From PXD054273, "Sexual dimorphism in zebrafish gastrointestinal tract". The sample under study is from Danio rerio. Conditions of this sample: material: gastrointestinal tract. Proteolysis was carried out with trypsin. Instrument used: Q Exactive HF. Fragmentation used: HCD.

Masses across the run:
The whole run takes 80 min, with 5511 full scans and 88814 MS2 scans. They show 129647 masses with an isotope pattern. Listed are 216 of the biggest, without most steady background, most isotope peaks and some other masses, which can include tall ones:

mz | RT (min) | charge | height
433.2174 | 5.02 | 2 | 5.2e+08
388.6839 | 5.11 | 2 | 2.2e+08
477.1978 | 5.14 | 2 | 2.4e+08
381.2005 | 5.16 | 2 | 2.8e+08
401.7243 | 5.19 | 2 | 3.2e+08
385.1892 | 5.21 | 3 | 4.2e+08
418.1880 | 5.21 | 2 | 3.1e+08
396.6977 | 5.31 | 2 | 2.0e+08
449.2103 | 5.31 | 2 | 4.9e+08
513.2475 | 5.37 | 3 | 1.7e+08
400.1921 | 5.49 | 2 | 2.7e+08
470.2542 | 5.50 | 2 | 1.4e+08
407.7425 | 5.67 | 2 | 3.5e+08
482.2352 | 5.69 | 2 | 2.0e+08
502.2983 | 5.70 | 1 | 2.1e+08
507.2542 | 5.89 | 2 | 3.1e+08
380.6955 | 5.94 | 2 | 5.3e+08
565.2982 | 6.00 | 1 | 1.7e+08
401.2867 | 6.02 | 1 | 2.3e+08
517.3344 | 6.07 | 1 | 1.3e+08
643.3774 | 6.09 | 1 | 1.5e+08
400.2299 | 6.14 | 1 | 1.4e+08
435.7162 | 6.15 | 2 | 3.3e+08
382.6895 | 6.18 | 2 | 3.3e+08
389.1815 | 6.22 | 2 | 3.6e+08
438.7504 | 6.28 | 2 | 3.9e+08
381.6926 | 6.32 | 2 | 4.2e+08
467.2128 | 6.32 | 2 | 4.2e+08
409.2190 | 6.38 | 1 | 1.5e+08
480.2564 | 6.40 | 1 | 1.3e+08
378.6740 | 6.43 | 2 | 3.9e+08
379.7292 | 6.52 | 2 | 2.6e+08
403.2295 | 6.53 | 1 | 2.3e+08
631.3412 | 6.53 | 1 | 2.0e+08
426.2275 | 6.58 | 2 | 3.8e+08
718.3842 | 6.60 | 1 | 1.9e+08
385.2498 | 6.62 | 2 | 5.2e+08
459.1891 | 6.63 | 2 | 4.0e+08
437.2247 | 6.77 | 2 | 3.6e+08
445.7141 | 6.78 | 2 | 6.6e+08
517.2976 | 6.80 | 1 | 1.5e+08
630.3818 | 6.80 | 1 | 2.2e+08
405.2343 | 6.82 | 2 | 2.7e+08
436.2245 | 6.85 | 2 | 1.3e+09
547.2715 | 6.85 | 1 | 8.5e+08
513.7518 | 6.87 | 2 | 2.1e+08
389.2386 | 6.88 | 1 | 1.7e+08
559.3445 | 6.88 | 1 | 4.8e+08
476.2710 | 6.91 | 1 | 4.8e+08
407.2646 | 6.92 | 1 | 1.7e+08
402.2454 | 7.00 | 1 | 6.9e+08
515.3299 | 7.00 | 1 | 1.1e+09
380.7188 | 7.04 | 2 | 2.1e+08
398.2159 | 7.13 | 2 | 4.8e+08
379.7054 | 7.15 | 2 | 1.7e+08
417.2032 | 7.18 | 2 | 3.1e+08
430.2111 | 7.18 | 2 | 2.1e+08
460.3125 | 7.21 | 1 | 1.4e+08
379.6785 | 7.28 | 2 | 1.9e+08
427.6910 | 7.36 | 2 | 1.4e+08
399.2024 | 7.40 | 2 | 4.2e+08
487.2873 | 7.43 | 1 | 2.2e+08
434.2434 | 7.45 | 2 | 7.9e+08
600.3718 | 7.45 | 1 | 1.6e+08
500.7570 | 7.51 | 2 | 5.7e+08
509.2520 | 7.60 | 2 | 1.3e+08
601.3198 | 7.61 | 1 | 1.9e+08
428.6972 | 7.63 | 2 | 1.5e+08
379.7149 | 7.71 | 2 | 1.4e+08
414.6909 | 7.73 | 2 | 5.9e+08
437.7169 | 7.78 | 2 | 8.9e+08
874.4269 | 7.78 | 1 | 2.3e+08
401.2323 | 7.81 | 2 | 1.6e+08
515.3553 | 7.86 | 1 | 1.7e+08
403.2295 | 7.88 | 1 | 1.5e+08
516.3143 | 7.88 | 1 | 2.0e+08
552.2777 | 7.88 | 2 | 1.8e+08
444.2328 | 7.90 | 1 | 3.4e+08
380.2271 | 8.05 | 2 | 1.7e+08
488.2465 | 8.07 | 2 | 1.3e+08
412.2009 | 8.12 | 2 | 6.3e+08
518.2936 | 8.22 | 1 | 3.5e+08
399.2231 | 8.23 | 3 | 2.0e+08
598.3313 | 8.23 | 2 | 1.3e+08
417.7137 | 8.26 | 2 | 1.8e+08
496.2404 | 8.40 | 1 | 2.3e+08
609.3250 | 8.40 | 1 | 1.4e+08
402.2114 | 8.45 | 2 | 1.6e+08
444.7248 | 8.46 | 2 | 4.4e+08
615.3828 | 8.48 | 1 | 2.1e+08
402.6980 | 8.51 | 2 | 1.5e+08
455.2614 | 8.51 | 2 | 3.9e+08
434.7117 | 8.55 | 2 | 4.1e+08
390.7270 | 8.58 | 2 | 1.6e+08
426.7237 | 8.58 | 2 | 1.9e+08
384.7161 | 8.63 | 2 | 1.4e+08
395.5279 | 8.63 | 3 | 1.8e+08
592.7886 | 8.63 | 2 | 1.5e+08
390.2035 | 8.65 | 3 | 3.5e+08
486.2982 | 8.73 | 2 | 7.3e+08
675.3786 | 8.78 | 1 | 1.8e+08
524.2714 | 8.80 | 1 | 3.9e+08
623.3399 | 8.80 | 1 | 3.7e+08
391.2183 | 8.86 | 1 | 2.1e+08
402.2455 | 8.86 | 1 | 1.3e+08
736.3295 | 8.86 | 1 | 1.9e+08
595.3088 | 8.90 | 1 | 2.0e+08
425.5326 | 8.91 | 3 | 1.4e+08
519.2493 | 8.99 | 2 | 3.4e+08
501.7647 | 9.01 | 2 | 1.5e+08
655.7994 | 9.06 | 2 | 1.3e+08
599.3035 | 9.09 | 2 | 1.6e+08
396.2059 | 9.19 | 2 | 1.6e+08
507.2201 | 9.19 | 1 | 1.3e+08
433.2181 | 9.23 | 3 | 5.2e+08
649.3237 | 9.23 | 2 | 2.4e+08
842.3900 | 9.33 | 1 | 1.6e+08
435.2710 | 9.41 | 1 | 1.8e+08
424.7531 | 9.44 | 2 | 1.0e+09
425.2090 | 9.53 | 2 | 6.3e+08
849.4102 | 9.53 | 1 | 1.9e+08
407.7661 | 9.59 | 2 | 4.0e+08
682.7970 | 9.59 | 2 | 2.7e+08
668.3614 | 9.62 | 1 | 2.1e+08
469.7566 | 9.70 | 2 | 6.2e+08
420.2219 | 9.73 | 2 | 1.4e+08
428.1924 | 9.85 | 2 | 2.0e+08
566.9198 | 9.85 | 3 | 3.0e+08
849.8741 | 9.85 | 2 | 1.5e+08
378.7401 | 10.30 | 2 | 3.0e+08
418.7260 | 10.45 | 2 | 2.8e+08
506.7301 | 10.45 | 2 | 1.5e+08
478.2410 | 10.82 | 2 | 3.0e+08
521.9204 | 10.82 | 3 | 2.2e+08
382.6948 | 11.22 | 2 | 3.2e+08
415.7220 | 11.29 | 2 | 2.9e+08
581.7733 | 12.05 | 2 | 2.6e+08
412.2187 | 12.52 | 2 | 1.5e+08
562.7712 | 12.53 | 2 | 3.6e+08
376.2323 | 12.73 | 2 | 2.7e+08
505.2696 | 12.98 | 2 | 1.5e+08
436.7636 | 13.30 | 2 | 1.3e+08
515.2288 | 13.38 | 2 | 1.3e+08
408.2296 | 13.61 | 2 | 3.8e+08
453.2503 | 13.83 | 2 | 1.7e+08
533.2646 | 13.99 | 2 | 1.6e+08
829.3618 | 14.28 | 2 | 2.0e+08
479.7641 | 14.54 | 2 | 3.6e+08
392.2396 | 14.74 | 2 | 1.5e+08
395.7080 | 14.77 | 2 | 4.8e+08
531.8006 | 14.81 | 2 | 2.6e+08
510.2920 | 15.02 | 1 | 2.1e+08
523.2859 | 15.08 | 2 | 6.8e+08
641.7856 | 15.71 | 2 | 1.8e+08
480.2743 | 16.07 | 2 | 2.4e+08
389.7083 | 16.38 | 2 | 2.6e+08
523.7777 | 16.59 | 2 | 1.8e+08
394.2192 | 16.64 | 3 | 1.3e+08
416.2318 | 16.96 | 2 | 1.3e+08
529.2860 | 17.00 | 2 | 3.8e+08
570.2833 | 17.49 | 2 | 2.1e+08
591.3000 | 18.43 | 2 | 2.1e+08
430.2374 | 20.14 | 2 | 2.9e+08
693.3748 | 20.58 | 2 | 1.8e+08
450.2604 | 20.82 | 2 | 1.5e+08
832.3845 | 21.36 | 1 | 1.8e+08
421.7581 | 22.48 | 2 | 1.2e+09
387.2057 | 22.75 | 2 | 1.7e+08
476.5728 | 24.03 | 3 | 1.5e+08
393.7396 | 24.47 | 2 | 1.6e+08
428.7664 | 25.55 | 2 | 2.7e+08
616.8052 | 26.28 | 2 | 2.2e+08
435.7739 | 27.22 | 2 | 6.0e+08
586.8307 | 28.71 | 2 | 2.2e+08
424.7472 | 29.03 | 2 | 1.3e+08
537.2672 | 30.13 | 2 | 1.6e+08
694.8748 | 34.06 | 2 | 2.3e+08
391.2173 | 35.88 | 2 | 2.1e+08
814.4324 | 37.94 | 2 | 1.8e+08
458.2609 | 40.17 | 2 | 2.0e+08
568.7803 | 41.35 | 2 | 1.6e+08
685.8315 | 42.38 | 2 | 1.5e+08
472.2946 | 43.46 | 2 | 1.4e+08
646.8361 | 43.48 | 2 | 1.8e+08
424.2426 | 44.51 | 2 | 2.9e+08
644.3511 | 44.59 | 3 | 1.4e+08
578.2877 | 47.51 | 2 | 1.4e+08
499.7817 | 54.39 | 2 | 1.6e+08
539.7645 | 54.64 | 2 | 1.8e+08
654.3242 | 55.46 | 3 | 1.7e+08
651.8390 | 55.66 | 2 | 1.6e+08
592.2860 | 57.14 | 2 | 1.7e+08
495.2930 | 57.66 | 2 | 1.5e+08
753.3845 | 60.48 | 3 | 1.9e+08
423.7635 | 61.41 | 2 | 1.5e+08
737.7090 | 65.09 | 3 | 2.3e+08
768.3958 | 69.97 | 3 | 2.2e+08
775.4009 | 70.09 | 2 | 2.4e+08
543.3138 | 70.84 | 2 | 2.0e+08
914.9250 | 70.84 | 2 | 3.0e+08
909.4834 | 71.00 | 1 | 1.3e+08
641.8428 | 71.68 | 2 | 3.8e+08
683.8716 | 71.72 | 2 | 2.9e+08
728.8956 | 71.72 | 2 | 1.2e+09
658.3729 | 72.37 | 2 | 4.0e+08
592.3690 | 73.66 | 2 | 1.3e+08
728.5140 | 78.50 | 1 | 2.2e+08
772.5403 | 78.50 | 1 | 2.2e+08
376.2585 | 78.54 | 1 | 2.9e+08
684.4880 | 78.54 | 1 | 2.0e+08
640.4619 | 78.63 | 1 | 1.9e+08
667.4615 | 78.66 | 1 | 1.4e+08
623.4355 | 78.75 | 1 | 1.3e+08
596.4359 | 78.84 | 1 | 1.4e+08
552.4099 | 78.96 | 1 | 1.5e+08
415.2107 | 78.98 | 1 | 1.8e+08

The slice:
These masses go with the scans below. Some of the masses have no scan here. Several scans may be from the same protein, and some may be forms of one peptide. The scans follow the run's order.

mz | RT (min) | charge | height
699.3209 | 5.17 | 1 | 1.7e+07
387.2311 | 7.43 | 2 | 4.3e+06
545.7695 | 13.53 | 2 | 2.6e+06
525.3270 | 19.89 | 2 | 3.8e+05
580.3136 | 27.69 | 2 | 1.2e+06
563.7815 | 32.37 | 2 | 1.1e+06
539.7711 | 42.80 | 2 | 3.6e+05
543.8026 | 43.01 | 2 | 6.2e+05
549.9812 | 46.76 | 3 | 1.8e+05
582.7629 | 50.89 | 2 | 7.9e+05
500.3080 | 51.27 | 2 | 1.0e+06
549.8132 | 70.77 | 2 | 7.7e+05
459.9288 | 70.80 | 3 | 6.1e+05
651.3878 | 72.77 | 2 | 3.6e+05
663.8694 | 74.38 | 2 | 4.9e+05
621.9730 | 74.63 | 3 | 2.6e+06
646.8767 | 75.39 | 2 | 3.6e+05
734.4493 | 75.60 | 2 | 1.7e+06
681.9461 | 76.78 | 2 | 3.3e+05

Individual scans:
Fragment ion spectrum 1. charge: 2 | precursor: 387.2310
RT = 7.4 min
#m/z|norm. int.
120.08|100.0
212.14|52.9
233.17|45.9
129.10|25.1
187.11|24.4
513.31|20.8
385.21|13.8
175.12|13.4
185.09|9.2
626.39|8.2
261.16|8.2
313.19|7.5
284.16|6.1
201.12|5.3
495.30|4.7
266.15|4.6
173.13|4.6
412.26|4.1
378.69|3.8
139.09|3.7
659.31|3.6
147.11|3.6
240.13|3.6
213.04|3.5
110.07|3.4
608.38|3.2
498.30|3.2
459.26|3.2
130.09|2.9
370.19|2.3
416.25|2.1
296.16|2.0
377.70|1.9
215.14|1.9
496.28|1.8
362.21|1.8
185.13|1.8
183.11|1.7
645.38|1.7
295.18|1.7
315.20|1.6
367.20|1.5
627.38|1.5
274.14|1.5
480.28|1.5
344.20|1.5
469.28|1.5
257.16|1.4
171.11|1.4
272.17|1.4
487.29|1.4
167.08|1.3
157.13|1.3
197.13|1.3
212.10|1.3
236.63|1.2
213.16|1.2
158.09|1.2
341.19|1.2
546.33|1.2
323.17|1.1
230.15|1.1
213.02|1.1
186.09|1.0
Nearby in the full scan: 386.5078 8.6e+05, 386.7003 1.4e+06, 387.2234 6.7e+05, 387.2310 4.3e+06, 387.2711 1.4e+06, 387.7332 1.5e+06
Annotated peaks:
m/z 120.08: immonium F
m/z 129.10: y1-H2O
m/z 130.09: y1-NH3
m/z 147.11: y1
m/z 201.12: y2-NH3
m/z 233.17: a2
m/z 261.16: b2
m/z 296.16: internal PTP
m/z 315.20: y3
m/z 367.20: internal PTPA
m/z 416.25: y4
m/z 459.26: b4
m/z 495.30: y5-H2O
m/z 496.28: y5-NH3
m/z 513.31: y5
m/z 608.38: y6-H2O
m/z 626.39: y6
Call: FLPTPAK
Certainty: secure
Source protein: Dynein axonemal heavy chain 2 (dnah2, A0ACD6B7Q1)

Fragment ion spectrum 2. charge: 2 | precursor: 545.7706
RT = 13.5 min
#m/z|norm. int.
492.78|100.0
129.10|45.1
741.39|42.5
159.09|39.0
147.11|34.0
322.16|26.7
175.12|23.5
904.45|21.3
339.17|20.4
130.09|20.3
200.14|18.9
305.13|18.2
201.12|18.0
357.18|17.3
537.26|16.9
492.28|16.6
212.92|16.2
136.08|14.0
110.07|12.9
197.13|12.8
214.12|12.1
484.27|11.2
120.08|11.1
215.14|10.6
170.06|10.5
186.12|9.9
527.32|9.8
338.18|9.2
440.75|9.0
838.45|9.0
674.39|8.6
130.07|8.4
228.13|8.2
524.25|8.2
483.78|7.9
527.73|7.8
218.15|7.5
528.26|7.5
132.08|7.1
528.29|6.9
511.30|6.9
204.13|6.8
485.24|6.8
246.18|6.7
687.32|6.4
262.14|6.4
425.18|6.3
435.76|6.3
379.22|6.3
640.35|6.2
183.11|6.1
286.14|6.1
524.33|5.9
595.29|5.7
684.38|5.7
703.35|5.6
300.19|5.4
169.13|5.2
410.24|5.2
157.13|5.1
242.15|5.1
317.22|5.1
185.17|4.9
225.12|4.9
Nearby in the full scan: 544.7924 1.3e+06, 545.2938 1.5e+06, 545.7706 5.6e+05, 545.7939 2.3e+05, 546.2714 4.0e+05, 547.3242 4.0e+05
Annotated peaks:
m/z 110.07: immonium H
m/z 129.10: y1-H2O
m/z 130.09: y1-NH3
m/z 136.08: immonium Y
m/z 147.11: y1
m/z 159.09: immonium W
m/z 200.14: y2-H2O
m/z 201.12: y2-NH3
m/z 218.15: y2
m/z 300.19: y3-NH3
m/z 317.22: y3
m/z 322.16: a2
m/z 425.18: internal TEGH
m/z 511.30: y5
m/z 537.26: precursor-NH3^2
m/z 640.35: y6
m/z 741.39: y7
m/z 904.45: y8
Call: WYTEGHVAK
Certainty: secure
Source protein: eIF5-mimic protein 2-A (bzw1a, Q6PD83)

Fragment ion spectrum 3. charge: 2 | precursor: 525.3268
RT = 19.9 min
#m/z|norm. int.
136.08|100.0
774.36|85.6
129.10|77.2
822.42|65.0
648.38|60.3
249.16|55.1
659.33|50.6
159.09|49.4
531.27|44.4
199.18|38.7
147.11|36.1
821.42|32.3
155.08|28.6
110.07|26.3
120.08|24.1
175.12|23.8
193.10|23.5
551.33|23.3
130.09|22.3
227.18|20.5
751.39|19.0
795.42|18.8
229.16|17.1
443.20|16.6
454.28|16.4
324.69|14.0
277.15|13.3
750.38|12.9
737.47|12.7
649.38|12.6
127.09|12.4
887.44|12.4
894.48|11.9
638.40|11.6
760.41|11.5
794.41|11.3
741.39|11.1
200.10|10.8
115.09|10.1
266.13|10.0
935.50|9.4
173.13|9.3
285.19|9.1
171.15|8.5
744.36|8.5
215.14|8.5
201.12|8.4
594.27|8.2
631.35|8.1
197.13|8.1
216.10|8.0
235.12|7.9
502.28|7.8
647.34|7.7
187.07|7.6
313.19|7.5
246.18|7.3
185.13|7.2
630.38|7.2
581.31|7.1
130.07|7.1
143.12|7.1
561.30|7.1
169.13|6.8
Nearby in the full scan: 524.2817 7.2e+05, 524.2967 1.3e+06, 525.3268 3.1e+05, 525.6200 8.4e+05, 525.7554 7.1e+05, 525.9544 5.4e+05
Annotated peaks:
m/z 110.07: immonium H
m/z 115.09: a2
m/z 129.10: y1-H2O
m/z 130.09: y1-NH3
m/z 147.11: y1
m/z 200.10: b3
m/z 229.16: y2-NH3
m/z 246.18: y2
m/z 285.19: a4
m/z 313.19: b4
m/z 454.28: y9^2
m/z 638.40: y6
m/z 737.47: y7
Call: AAGLVHAALVK
Certainty: favoured
Source protein: Transmembrane protein 115 isoform X1 (tmem115, A0AC58G842), if the peptide is right

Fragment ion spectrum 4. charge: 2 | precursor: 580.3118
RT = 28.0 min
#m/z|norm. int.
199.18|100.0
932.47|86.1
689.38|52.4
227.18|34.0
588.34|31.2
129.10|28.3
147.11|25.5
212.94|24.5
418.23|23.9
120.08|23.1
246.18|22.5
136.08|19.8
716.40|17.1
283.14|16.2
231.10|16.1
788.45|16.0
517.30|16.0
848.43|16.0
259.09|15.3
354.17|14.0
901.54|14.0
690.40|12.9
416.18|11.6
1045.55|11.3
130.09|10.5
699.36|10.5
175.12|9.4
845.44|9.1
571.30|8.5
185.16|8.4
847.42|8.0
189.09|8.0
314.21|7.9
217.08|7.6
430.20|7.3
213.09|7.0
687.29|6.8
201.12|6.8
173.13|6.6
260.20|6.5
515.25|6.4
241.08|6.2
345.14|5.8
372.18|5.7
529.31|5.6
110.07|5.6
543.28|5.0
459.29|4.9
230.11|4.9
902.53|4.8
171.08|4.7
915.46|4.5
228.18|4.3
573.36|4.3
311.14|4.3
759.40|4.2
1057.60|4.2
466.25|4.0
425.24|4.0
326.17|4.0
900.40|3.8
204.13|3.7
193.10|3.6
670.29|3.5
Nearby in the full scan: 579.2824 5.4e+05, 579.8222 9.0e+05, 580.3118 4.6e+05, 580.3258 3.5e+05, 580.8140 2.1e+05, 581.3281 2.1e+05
Annotated peaks:
m/z 129.10: y1-H2O
m/z 130.09: y1-NH3
m/z 147.11: y1
m/z 231.10: a2
m/z 241.08: b2-H2O
m/z 259.09: b2
m/z 260.20: y2
m/z 314.21: y3-NH3
m/z 354.17: b3-H2O
m/z 372.18: b3
m/z 430.20: internal TEQA
m/z 459.29: y4
m/z 588.34: y5
m/z 689.38: y6
m/z 788.45: y7
m/z 901.54: y8
Call: EELVTEQAIK
Certainty: probable
Other contenders: EELVTEQALK (outside chance)
These differ only by I and L, which have the same mass.
Source protein: eIF5-mimic protein 2-A (bzw1a, Q6PD83) (or a close relative)

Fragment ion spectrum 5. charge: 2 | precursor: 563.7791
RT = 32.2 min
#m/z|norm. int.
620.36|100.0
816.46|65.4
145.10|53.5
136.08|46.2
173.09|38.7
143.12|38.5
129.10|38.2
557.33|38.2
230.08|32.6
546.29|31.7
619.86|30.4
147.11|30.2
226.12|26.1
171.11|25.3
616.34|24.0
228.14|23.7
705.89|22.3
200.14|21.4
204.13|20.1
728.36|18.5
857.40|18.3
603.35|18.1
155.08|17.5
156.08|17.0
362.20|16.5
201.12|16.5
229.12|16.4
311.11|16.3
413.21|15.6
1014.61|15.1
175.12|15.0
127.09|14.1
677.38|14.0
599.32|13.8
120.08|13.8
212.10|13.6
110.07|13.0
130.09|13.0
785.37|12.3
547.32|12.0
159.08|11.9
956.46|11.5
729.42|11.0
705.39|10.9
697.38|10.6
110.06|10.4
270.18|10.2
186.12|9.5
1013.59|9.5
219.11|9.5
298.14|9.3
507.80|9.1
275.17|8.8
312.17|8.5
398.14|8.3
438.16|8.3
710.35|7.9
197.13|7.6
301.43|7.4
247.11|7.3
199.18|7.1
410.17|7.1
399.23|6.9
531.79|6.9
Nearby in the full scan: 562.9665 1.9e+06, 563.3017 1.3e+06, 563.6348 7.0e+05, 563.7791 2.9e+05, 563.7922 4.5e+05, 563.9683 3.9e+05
Annotated peaks:
m/z 136.08: immonium Y
m/z 175.12: y1
m/z 247.11: b2-CH4SO
m/z 311.11: b2
m/z 398.14: b3
m/z 531.79: precursor-CH4SO^2
m/z 599.32: y5-NH3
m/z 616.34: y5
m/z 729.42: y6
m/z 816.46: y7
Call: YM[+15.9949]SLAEQLR
Certainty: secure
Source protein: Fibrinogen alpha chain (fga, B8A5L6)

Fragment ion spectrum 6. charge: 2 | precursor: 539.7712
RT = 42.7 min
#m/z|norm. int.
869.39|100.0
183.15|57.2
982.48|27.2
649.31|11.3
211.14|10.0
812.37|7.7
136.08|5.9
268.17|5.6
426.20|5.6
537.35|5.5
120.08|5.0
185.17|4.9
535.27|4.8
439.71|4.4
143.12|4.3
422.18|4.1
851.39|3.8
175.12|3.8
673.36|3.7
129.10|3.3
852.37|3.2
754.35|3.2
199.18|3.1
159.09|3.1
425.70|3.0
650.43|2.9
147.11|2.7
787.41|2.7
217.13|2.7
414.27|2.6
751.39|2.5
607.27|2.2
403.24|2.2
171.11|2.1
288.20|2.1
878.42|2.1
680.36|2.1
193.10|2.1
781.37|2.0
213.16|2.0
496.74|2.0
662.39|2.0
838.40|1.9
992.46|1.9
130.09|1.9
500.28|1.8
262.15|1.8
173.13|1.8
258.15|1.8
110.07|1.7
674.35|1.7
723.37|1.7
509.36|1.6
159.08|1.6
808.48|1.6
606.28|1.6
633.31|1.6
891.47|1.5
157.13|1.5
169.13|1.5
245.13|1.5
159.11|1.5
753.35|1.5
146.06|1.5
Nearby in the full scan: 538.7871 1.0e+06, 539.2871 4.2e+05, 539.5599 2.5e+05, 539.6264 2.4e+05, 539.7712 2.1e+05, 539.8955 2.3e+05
Annotated peaks:
m/z 120.08: immonium F
m/z 173.13: a2
m/z 175.12: y1
m/z 439.71: y7^2
m/z 781.37: y6
m/z 878.42: y7
Call: ISPGFC[+57.0215]LER
Certainty: probable
Source protein: UDP-glucuronosyltransferase (ugt2a4, B8JMA7)

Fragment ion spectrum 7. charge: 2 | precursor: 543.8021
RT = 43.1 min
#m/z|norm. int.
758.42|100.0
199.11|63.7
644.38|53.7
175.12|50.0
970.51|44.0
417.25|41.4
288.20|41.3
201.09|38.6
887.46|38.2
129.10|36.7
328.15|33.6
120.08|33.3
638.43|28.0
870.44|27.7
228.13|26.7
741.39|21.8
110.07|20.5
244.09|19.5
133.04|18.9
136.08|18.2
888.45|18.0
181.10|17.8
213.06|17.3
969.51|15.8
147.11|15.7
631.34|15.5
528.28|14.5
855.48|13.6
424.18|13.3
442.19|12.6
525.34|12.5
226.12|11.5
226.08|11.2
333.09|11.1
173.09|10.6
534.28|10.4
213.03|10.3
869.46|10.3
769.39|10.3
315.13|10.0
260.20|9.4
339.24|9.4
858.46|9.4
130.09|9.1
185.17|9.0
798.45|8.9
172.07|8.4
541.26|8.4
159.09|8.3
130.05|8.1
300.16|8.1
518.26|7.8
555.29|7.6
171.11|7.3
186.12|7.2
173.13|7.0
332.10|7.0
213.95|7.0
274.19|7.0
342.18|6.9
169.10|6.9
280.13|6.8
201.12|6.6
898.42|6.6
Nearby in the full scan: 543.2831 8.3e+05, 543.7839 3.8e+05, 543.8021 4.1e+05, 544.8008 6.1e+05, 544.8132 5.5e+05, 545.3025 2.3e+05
Annotated peaks:
m/z 133.04: immonium C(cam)
m/z 339.24: b3
m/z 525.34: b5
m/z 638.43: b6
m/z 798.45: b7
m/z 855.48: b8
m/z 969.51: b9
Call: KPLSVLC[+57.0215]GNV
Certainty: favoured
Source protein: Lipase (lipf, Q7ZTR9), if the peptide is right

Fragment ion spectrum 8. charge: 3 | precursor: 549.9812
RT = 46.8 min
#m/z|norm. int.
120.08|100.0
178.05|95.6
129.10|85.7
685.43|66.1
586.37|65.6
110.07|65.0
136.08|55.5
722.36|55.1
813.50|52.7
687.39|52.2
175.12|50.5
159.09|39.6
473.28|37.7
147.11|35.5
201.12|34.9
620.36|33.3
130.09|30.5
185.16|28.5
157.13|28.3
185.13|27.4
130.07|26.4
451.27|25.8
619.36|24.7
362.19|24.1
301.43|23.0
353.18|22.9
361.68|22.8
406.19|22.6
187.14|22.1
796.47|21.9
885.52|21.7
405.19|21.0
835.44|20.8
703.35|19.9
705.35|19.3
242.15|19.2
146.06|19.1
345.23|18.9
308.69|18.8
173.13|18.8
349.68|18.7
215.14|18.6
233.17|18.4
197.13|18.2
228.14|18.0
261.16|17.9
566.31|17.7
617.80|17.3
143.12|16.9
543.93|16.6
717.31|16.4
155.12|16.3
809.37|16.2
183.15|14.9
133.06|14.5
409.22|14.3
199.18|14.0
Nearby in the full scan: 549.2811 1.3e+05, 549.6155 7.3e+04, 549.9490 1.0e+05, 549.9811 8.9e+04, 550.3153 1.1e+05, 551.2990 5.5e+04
Annotated peaks:
m/z 110.07: immonium H
m/z 175.12: y1
m/z 345.23: y3
m/z 353.18: b6-NH3^2
m/z 361.68: b6^2
m/z 409.22: b7-H2O^2
m/z 473.28: y4
m/z 586.37: y5
m/z 685.43: y6
m/z 722.36: b6
m/z 796.47: y7-NH3
m/z 813.50: y7
m/z 835.44: b7
Call: QTHLNQLQVIQAVR
Certainty: secure
Source protein: Uncharacterized protein isoform X1 (LOC100148751, A0A8M1QHQ9)

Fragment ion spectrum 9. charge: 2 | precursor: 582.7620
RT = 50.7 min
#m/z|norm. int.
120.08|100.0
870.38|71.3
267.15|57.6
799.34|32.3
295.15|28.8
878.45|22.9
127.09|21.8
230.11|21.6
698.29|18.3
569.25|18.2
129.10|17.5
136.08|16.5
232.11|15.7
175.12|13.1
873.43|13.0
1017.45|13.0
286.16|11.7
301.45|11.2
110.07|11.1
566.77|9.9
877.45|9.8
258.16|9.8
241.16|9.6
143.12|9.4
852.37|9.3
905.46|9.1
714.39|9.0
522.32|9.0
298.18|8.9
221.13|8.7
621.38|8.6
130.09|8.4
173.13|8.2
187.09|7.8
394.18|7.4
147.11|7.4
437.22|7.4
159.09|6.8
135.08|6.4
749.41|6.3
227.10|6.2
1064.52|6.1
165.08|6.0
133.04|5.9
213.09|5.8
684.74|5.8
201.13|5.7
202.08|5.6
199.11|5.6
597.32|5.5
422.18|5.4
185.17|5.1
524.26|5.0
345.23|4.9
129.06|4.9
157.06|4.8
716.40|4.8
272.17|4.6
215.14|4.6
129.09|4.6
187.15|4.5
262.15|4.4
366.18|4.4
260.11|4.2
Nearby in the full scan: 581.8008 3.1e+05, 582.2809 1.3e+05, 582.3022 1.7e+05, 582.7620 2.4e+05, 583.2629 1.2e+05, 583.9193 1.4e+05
Annotated peaks:
m/z 120.08: immonium F
m/z 133.04: immonium C(cam)
m/z 175.12: y1
m/z 262.15: y2
m/z 267.15: a2
m/z 295.15: b2
m/z 366.18: b3
m/z 422.18: y3
m/z 569.25: y4
m/z 698.29: y5
m/z 799.34: y6
m/z 852.37: y7-H2O
m/z 870.38: y7
m/z 1017.45: y8
Call: FFATEFC[+57.0215]SR
Certainty: secure
Source protein: Lipase (lipf, Q7ZTR9)

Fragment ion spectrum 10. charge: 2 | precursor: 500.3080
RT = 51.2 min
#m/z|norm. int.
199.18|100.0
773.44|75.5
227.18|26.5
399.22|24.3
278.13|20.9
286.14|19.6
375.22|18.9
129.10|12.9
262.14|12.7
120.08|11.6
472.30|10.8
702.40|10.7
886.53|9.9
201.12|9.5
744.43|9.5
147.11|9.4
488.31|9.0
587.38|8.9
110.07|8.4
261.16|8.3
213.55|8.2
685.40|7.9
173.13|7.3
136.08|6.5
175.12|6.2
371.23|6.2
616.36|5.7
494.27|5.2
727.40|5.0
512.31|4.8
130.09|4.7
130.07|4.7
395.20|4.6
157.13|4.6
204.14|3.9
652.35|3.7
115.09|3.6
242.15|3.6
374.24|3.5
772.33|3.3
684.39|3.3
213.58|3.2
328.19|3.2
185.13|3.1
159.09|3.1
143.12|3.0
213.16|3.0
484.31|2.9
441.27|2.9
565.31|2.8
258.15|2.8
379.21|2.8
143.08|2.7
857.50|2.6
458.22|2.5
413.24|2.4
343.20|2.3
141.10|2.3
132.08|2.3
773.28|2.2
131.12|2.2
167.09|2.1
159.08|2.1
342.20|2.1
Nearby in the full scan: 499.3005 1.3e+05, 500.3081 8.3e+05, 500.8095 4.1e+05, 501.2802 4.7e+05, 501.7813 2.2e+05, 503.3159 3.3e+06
Annotated peaks:
m/z 129.10: y1-H2O
m/z 130.09: y1-NH3
m/z 147.11: y1
m/z 157.13: internal IA-CO
m/z 185.13: internal IA
m/z 199.18: a2
m/z 213.16: internal VI
m/z 227.18: b2
m/z 262.14: y2
m/z 286.14: internal ADV
m/z 328.19: internal DVI
m/z 342.20: internal IID
m/z 375.22: y3
m/z 399.22: internal IADV
m/z 413.24: b4
m/z 441.27: internal DVII
m/z 484.31: a5
m/z 488.31: y4
m/z 512.31: b5
m/z 587.38: y5
m/z 684.39: y6-H2O
m/z 702.40: y6
m/z 773.44: y7
m/z 886.53: y8
Call: LIADVIIDK
Certainty: secure
Source protein: Interferon induced protein 44c1 (ifi44c1, B0S6B6)

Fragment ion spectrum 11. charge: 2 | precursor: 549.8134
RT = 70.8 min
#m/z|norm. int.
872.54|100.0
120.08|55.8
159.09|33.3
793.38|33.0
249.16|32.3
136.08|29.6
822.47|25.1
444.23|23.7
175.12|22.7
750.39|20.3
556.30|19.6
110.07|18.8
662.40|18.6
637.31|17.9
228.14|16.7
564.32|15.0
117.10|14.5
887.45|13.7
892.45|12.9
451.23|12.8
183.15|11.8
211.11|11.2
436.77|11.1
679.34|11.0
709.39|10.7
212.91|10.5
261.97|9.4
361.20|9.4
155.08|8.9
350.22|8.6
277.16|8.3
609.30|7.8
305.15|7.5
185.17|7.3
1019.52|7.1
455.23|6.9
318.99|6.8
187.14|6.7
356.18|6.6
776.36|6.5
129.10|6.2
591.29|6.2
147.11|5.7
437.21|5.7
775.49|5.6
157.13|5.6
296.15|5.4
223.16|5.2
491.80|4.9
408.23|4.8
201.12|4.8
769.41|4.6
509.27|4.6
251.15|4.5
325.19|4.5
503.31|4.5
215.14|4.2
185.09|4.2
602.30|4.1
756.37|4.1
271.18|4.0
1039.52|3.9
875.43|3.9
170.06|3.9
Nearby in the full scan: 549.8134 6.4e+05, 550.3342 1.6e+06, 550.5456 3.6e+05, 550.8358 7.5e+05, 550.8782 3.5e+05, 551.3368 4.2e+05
Annotated peaks:
m/z 120.08: immonium F
m/z 129.10: y1-H2O
m/z 136.08: immonium Y
m/z 147.11: y1
m/z 249.16: a2
m/z 277.16: b2
m/z 509.27: y4
m/z 709.39: y6
m/z 822.47: y7
Call: YILSLFSQK
Certainty: probable
Source protein: Uncharacterized protein isoform X1 (LOC100148751, A0A8M1QHQ9)

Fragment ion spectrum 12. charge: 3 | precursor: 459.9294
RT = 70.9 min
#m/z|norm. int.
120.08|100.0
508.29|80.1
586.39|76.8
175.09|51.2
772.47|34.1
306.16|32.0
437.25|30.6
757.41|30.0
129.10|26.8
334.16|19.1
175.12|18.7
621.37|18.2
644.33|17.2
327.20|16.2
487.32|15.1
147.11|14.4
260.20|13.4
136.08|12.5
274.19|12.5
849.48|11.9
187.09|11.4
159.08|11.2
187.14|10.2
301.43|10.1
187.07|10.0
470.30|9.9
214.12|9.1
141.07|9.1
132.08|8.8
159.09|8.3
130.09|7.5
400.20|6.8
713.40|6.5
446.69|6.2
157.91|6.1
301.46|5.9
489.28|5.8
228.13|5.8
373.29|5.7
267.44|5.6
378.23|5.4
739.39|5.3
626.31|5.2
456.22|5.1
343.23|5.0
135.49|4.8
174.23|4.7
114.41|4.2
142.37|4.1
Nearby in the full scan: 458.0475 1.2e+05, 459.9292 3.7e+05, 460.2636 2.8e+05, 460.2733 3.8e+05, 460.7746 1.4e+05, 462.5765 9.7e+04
Annotated peaks:
m/z 136.08: immonium Y
m/z 159.08: a2
m/z 175.12: y1
m/z 187.07: b2
m/z 274.19: y2
m/z 437.25: y3
m/z 470.30: internal LKDI
m/z 508.29: y4
m/z 621.37: y5
m/z 626.31: b6-H2O
m/z 644.33: b6
m/z 757.41: b7
m/z 849.48: y7
Call: GETLKDIIAYVR
Certainty: secure
Source protein: eIF5-mimic protein 2-A (bzw1a, Q6PD83)

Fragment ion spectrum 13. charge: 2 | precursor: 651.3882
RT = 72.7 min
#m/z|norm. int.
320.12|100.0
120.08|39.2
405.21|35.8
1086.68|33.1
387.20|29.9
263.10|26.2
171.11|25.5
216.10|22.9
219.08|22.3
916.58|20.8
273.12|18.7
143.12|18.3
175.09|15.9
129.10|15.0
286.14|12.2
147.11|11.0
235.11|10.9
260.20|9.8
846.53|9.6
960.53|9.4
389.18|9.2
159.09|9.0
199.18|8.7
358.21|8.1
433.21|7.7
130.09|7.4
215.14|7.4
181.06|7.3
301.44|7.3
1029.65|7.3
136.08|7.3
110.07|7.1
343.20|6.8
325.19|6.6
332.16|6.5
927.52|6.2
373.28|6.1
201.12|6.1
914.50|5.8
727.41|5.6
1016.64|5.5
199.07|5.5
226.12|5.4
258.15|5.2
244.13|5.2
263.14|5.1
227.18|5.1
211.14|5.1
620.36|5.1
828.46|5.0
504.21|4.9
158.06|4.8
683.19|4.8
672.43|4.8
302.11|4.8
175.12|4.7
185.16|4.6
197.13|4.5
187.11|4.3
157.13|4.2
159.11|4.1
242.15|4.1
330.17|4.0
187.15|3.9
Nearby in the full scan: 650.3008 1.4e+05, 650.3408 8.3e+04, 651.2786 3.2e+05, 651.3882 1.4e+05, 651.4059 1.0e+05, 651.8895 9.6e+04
Annotated peaks:
m/z 129.10: y1-H2O
m/z 130.09: y1-NH3
m/z 147.11: y1
m/z 199.07: b2-NH3
m/z 216.10: b2
m/z 260.20: y2
m/z 273.12: b3
m/z 373.28: y3
m/z 916.58: y8
m/z 1029.65: y9
m/z 1086.68: y10
Call: SQGLSELTLLLK
Certainty: secure
Source protein: eIF5-mimic protein 2-A (bzw1a, Q6PD83)

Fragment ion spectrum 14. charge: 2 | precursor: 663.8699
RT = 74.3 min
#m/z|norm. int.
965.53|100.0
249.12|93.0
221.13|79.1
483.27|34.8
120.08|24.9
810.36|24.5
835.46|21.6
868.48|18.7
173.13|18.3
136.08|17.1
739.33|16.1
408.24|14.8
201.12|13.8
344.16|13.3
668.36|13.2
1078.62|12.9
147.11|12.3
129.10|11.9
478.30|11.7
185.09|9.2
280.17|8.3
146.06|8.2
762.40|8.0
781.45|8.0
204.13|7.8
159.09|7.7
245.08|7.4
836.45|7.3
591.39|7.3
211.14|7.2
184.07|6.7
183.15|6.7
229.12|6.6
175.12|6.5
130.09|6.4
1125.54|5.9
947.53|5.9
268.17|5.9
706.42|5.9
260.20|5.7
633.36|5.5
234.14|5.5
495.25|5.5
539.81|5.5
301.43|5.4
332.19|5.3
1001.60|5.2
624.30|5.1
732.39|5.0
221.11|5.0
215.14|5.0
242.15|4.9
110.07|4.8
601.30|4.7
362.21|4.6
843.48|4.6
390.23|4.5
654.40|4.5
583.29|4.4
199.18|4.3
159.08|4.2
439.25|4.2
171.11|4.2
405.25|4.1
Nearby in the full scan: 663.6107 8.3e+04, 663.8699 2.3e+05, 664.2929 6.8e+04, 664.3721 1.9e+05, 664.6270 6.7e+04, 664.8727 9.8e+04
Annotated peaks:
m/z 120.08: immonium F
m/z 129.10: y1-H2O
m/z 130.09: y1-NH3
m/z 147.11: y1
m/z 173.13: internal SI-CO
m/z 183.15: internal LP-CO
m/z 185.09: internal PS
m/z 201.12: internal SI
m/z 211.14: internal LP
m/z 221.13: a2
m/z 234.14: y2
m/z 249.12: b2
m/z 362.21: b3
m/z 483.27: y9^2
m/z 539.81: y10^2
m/z 668.36: y6
m/z 781.45: y7
m/z 868.48: y8
m/z 947.53: y9-H2O
m/z 965.53: y9
m/z 1078.62: y10
Call: TFLPSISSFLSK
Certainty: secure
Source protein: Guided entry of tail-anchored proteins factor 1 (get1, Q6DRM0)

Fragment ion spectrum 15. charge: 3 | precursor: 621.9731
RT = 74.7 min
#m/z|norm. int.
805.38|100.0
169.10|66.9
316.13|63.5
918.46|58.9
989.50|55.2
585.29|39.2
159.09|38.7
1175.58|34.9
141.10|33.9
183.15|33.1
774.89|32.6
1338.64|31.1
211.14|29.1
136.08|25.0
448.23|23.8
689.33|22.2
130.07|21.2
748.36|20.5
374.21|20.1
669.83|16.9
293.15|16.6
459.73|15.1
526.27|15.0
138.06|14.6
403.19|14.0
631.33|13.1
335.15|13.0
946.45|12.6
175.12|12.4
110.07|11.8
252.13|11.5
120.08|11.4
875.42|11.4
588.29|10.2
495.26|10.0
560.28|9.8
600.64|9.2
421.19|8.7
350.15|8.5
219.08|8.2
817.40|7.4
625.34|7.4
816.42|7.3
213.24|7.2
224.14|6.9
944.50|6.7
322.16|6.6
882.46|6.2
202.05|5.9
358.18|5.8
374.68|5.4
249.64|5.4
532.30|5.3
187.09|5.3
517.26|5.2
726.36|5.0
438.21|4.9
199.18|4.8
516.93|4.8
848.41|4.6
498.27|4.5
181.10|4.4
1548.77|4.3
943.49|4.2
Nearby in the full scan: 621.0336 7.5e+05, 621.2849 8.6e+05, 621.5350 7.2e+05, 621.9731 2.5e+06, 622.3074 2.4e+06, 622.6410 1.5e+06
Annotated peaks:
m/z 110.07: immonium H
m/z 136.08: immonium Y
m/z 141.10: a2
m/z 159.09: immonium W
m/z 169.10: b2
m/z 175.12: y1
m/z 183.15: internal PI-CO
m/z 211.14: internal PI
m/z 219.08: internal AM[+15.9949]
m/z 252.13: b3-CH4SO
m/z 293.15: y4^2
m/z 316.13: b3
m/z 322.16: internal YW-CO
m/z 335.15: y2
m/z 350.15: internal YW
m/z 358.18: internal M[+15.9949]PI
m/z 374.21: internal PIY
m/z 374.68: y5^2
m/z 403.19: y6^2
m/z 421.19: internal YWA
m/z 448.23: y3
m/z 459.73: y7^2
m/z 495.26: y8^2
m/z 498.27: a5
m/z 516.93: y12^3
m/z 526.27: b5
m/z 560.28: internal PIYW
m/z 585.29: y4
m/z 588.29: y9^2
m/z 600.64: precursor-CH4SO^3
m/z 625.34: b6-CH4SO
m/z 631.33: internal PIYWA
m/z 669.83: y10^2
m/z 689.33: b6
m/z 726.36: y11^2
m/z 748.36: y5
m/z 774.89: y12^2
m/z 805.38: y6
m/z 816.42: y13-CH4SO^2
m/z 848.41: y13^2
m/z 875.42: b7
m/z 882.46: b8-CH4SO
m/z 918.46: y7
m/z 946.45: b8
m/z 989.50: y8
m/z 1175.58: y9
m/z 1338.64: y10
m/z 1548.77: y12
Call: PAM[+15.9949]PIYWALGYHLC[+57.0215]R
Certainty: probable

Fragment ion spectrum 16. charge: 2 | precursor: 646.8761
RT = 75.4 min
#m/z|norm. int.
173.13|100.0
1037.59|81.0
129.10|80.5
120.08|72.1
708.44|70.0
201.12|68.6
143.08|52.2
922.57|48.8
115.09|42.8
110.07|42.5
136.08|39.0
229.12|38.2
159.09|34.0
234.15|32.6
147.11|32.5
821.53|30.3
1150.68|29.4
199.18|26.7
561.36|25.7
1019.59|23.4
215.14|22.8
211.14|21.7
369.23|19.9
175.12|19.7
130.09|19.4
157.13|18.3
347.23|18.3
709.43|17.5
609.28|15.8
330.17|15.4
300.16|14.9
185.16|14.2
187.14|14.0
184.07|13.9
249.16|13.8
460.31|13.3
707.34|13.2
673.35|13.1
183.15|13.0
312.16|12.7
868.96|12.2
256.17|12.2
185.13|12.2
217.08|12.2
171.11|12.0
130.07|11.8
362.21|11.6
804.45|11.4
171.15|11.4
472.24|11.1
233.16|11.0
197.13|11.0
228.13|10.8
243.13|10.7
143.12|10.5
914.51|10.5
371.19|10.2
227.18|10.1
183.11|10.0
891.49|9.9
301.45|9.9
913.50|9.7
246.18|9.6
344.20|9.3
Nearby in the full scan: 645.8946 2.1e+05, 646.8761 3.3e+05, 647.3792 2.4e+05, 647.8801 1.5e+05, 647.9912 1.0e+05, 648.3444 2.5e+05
Annotated peaks:
m/z 115.09: a2
m/z 120.08: immonium F
m/z 129.10: y1-H2O
m/z 130.09: y1-NH3
m/z 143.08: b2
m/z 147.11: y1
m/z 157.13: internal AL-CO
m/z 173.13: internal LS-CO
m/z 183.11: internal LS-H2O
m/z 185.13: internal AL
m/z 187.14: internal TL-CO
m/z 197.13: internal TL-H2O
m/z 199.18: internal LL-CO
m/z 201.12: internal LS
m/z 215.14: internal TL
m/z 217.08: internal DT
m/z 227.18: internal LL
m/z 229.12: internal LD
m/z 234.15: y2
m/z 256.17: b3
m/z 300.16: internal ALD
m/z 312.16: internal LDT-H2O
m/z 330.17: internal LDT
m/z 344.20: internal TLF-H2O
m/z 347.23: y3
m/z 362.21: internal TLF
m/z 371.19: b4
m/z 460.31: y4
m/z 472.24: b5
m/z 561.36: y5
m/z 708.44: y6
m/z 922.57: y8
m/z 1037.59: y9
m/z 1150.68: y10
Call: AALDTLFTLLSK
Certainty: secure
Source protein: TATA-binding protein-associated factor 172 (btaf1, A0A8M2BGW0)

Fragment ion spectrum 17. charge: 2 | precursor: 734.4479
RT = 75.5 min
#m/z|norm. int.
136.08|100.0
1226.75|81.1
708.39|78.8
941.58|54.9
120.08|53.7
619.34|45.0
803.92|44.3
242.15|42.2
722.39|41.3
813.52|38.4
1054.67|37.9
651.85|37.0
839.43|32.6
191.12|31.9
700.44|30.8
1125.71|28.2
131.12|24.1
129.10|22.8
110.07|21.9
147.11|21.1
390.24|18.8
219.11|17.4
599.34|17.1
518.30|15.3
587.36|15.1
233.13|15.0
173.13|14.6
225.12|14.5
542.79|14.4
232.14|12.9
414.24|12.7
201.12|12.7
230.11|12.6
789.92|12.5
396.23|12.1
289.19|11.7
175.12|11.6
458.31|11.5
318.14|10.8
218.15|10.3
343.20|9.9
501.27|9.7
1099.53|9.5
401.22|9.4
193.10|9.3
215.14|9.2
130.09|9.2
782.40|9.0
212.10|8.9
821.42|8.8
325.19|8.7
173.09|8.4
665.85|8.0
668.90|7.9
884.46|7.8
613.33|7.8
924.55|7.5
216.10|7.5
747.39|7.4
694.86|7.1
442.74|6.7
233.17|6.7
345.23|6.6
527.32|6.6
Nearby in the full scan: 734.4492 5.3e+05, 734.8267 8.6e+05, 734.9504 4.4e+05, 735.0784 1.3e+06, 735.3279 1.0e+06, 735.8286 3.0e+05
Annotated peaks:
m/z 175.12: y1
m/z 225.12: b2-NH3
m/z 232.14: y2
m/z 242.15: b2
m/z 325.19: b3-H2O
m/z 343.20: b3
m/z 345.23: y3
m/z 396.23: b4-H2O
m/z 414.24: b4
m/z 458.31: y4
m/z 527.32: b5
m/z 587.36: y5
m/z 668.90: y12-H2O^2
m/z 700.44: y6
m/z 813.52: y7
m/z 924.55: y8-NH3
m/z 941.58: y8
m/z 1054.67: y9
m/z 1125.71: y10
m/z 1226.75: y11
Call: LQTALQIIELLGR
Certainty: secure
Source protein: UDP-glucuronosyltransferase (ugt2a4, B8JMA7)

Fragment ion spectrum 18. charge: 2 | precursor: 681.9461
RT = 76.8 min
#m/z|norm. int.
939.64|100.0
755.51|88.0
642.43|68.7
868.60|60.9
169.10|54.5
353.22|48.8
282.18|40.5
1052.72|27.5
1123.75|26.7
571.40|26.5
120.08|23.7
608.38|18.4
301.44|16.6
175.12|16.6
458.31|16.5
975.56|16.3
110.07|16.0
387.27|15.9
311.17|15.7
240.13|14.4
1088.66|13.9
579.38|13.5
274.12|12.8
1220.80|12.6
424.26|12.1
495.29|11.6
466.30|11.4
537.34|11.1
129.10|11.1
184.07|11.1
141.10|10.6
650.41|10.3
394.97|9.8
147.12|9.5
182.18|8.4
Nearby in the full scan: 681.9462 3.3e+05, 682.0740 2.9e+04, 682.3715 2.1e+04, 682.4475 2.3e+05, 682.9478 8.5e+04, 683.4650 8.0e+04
Annotated peaks:
m/z 141.10: internal AP-CO
m/z 169.10: internal AP
m/z 175.12: y1
m/z 240.13: b3
m/z 282.18: internal PAL
m/z 311.17: b4
m/z 353.22: internal APAL
m/z 387.27: y3
m/z 424.26: b5
m/z 458.31: y4
m/z 466.30: internal PALAL
m/z 495.29: b6
m/z 571.40: y5
m/z 608.38: b7
m/z 642.43: y6
m/z 755.51: y7
m/z 868.60: y8
m/z 939.64: y9
m/z 1052.72: y10
m/z 1123.75: y11
m/z 1220.80: y12
Call: AAPALALLAIAVLR
Certainty: secure
Source protein: Transmembrane protein 115 isoform X1 (tmem115, A0AC58G842)

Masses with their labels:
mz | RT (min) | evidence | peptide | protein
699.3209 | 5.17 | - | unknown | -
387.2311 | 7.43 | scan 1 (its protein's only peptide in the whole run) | FLPTPAK | dnah2 (rests on one peptide)
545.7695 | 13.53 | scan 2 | WYTEGHVAK | bzw1a
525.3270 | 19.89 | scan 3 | AAGLVHAALVK (uncertain) | tmem115, if the peptide is right
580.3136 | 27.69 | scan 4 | EELVTEQAIK | bzw1a (or a close relative)
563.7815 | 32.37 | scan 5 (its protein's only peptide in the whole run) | YM[+15.9949]SLAEQLR | fga (rests on one peptide)
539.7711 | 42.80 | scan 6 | ISPGFC[+57.0215]LER | ugt2a4
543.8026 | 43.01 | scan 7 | KPLSVLC[+57.0215]GNV (uncertain) | lipf, if the peptide is right
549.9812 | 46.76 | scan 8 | QTHLNQLQVIQAVR | Uncharacterized protein isoform X1 (A0A8M1QHQ9)
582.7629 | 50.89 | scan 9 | FFATEFC[+57.0215]SR | lipf
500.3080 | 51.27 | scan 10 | LIADVIIDK | ifi44c1
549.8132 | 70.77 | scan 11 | YILSLFSQK | Uncharacterized protein isoform X1 (A0A8M1QHQ9)
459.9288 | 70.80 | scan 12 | GETLKDIIAYVR | bzw1a
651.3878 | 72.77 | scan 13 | SQGLSELTLLLK | bzw1a
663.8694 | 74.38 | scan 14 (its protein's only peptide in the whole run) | TFLPSISSFLSK | get1 (rests on one peptide)
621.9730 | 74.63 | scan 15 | PAM[+15.9949]PIYWALGYHLC[+57.0215]R | -
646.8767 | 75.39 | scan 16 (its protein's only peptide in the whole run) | AALDTLFTLLSK | btaf1 (rests on one peptide)
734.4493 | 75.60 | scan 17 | LQTALQIIELLGR | ugt2a4
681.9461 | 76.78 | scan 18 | AAPALALLAIAVLR | tmem115

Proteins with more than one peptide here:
- Scans 2, 4, 12 and 13: 4 peptides of eIF5-mimic protein 2-A (bzw1a, Q6PD83). These scans cover residues 268-279, 310-319, 333-344 and 380-388 of its 419 residues. 1 of the peptides could also come from a close relative.
- Scans 6 and 17: 2 peptides of UDP-glucuronosyltransferase (ugt2a4, B8JMA7). These scans cover residues 105-117 and 173-181 of its 534 residues.
- Scans 8 and 11: 2 peptides of Uncharacterized protein isoform X1 (LOC100148751, A0A8M1QHQ9). These scans cover residues 80-93 and 125-133 of its 1760 residues.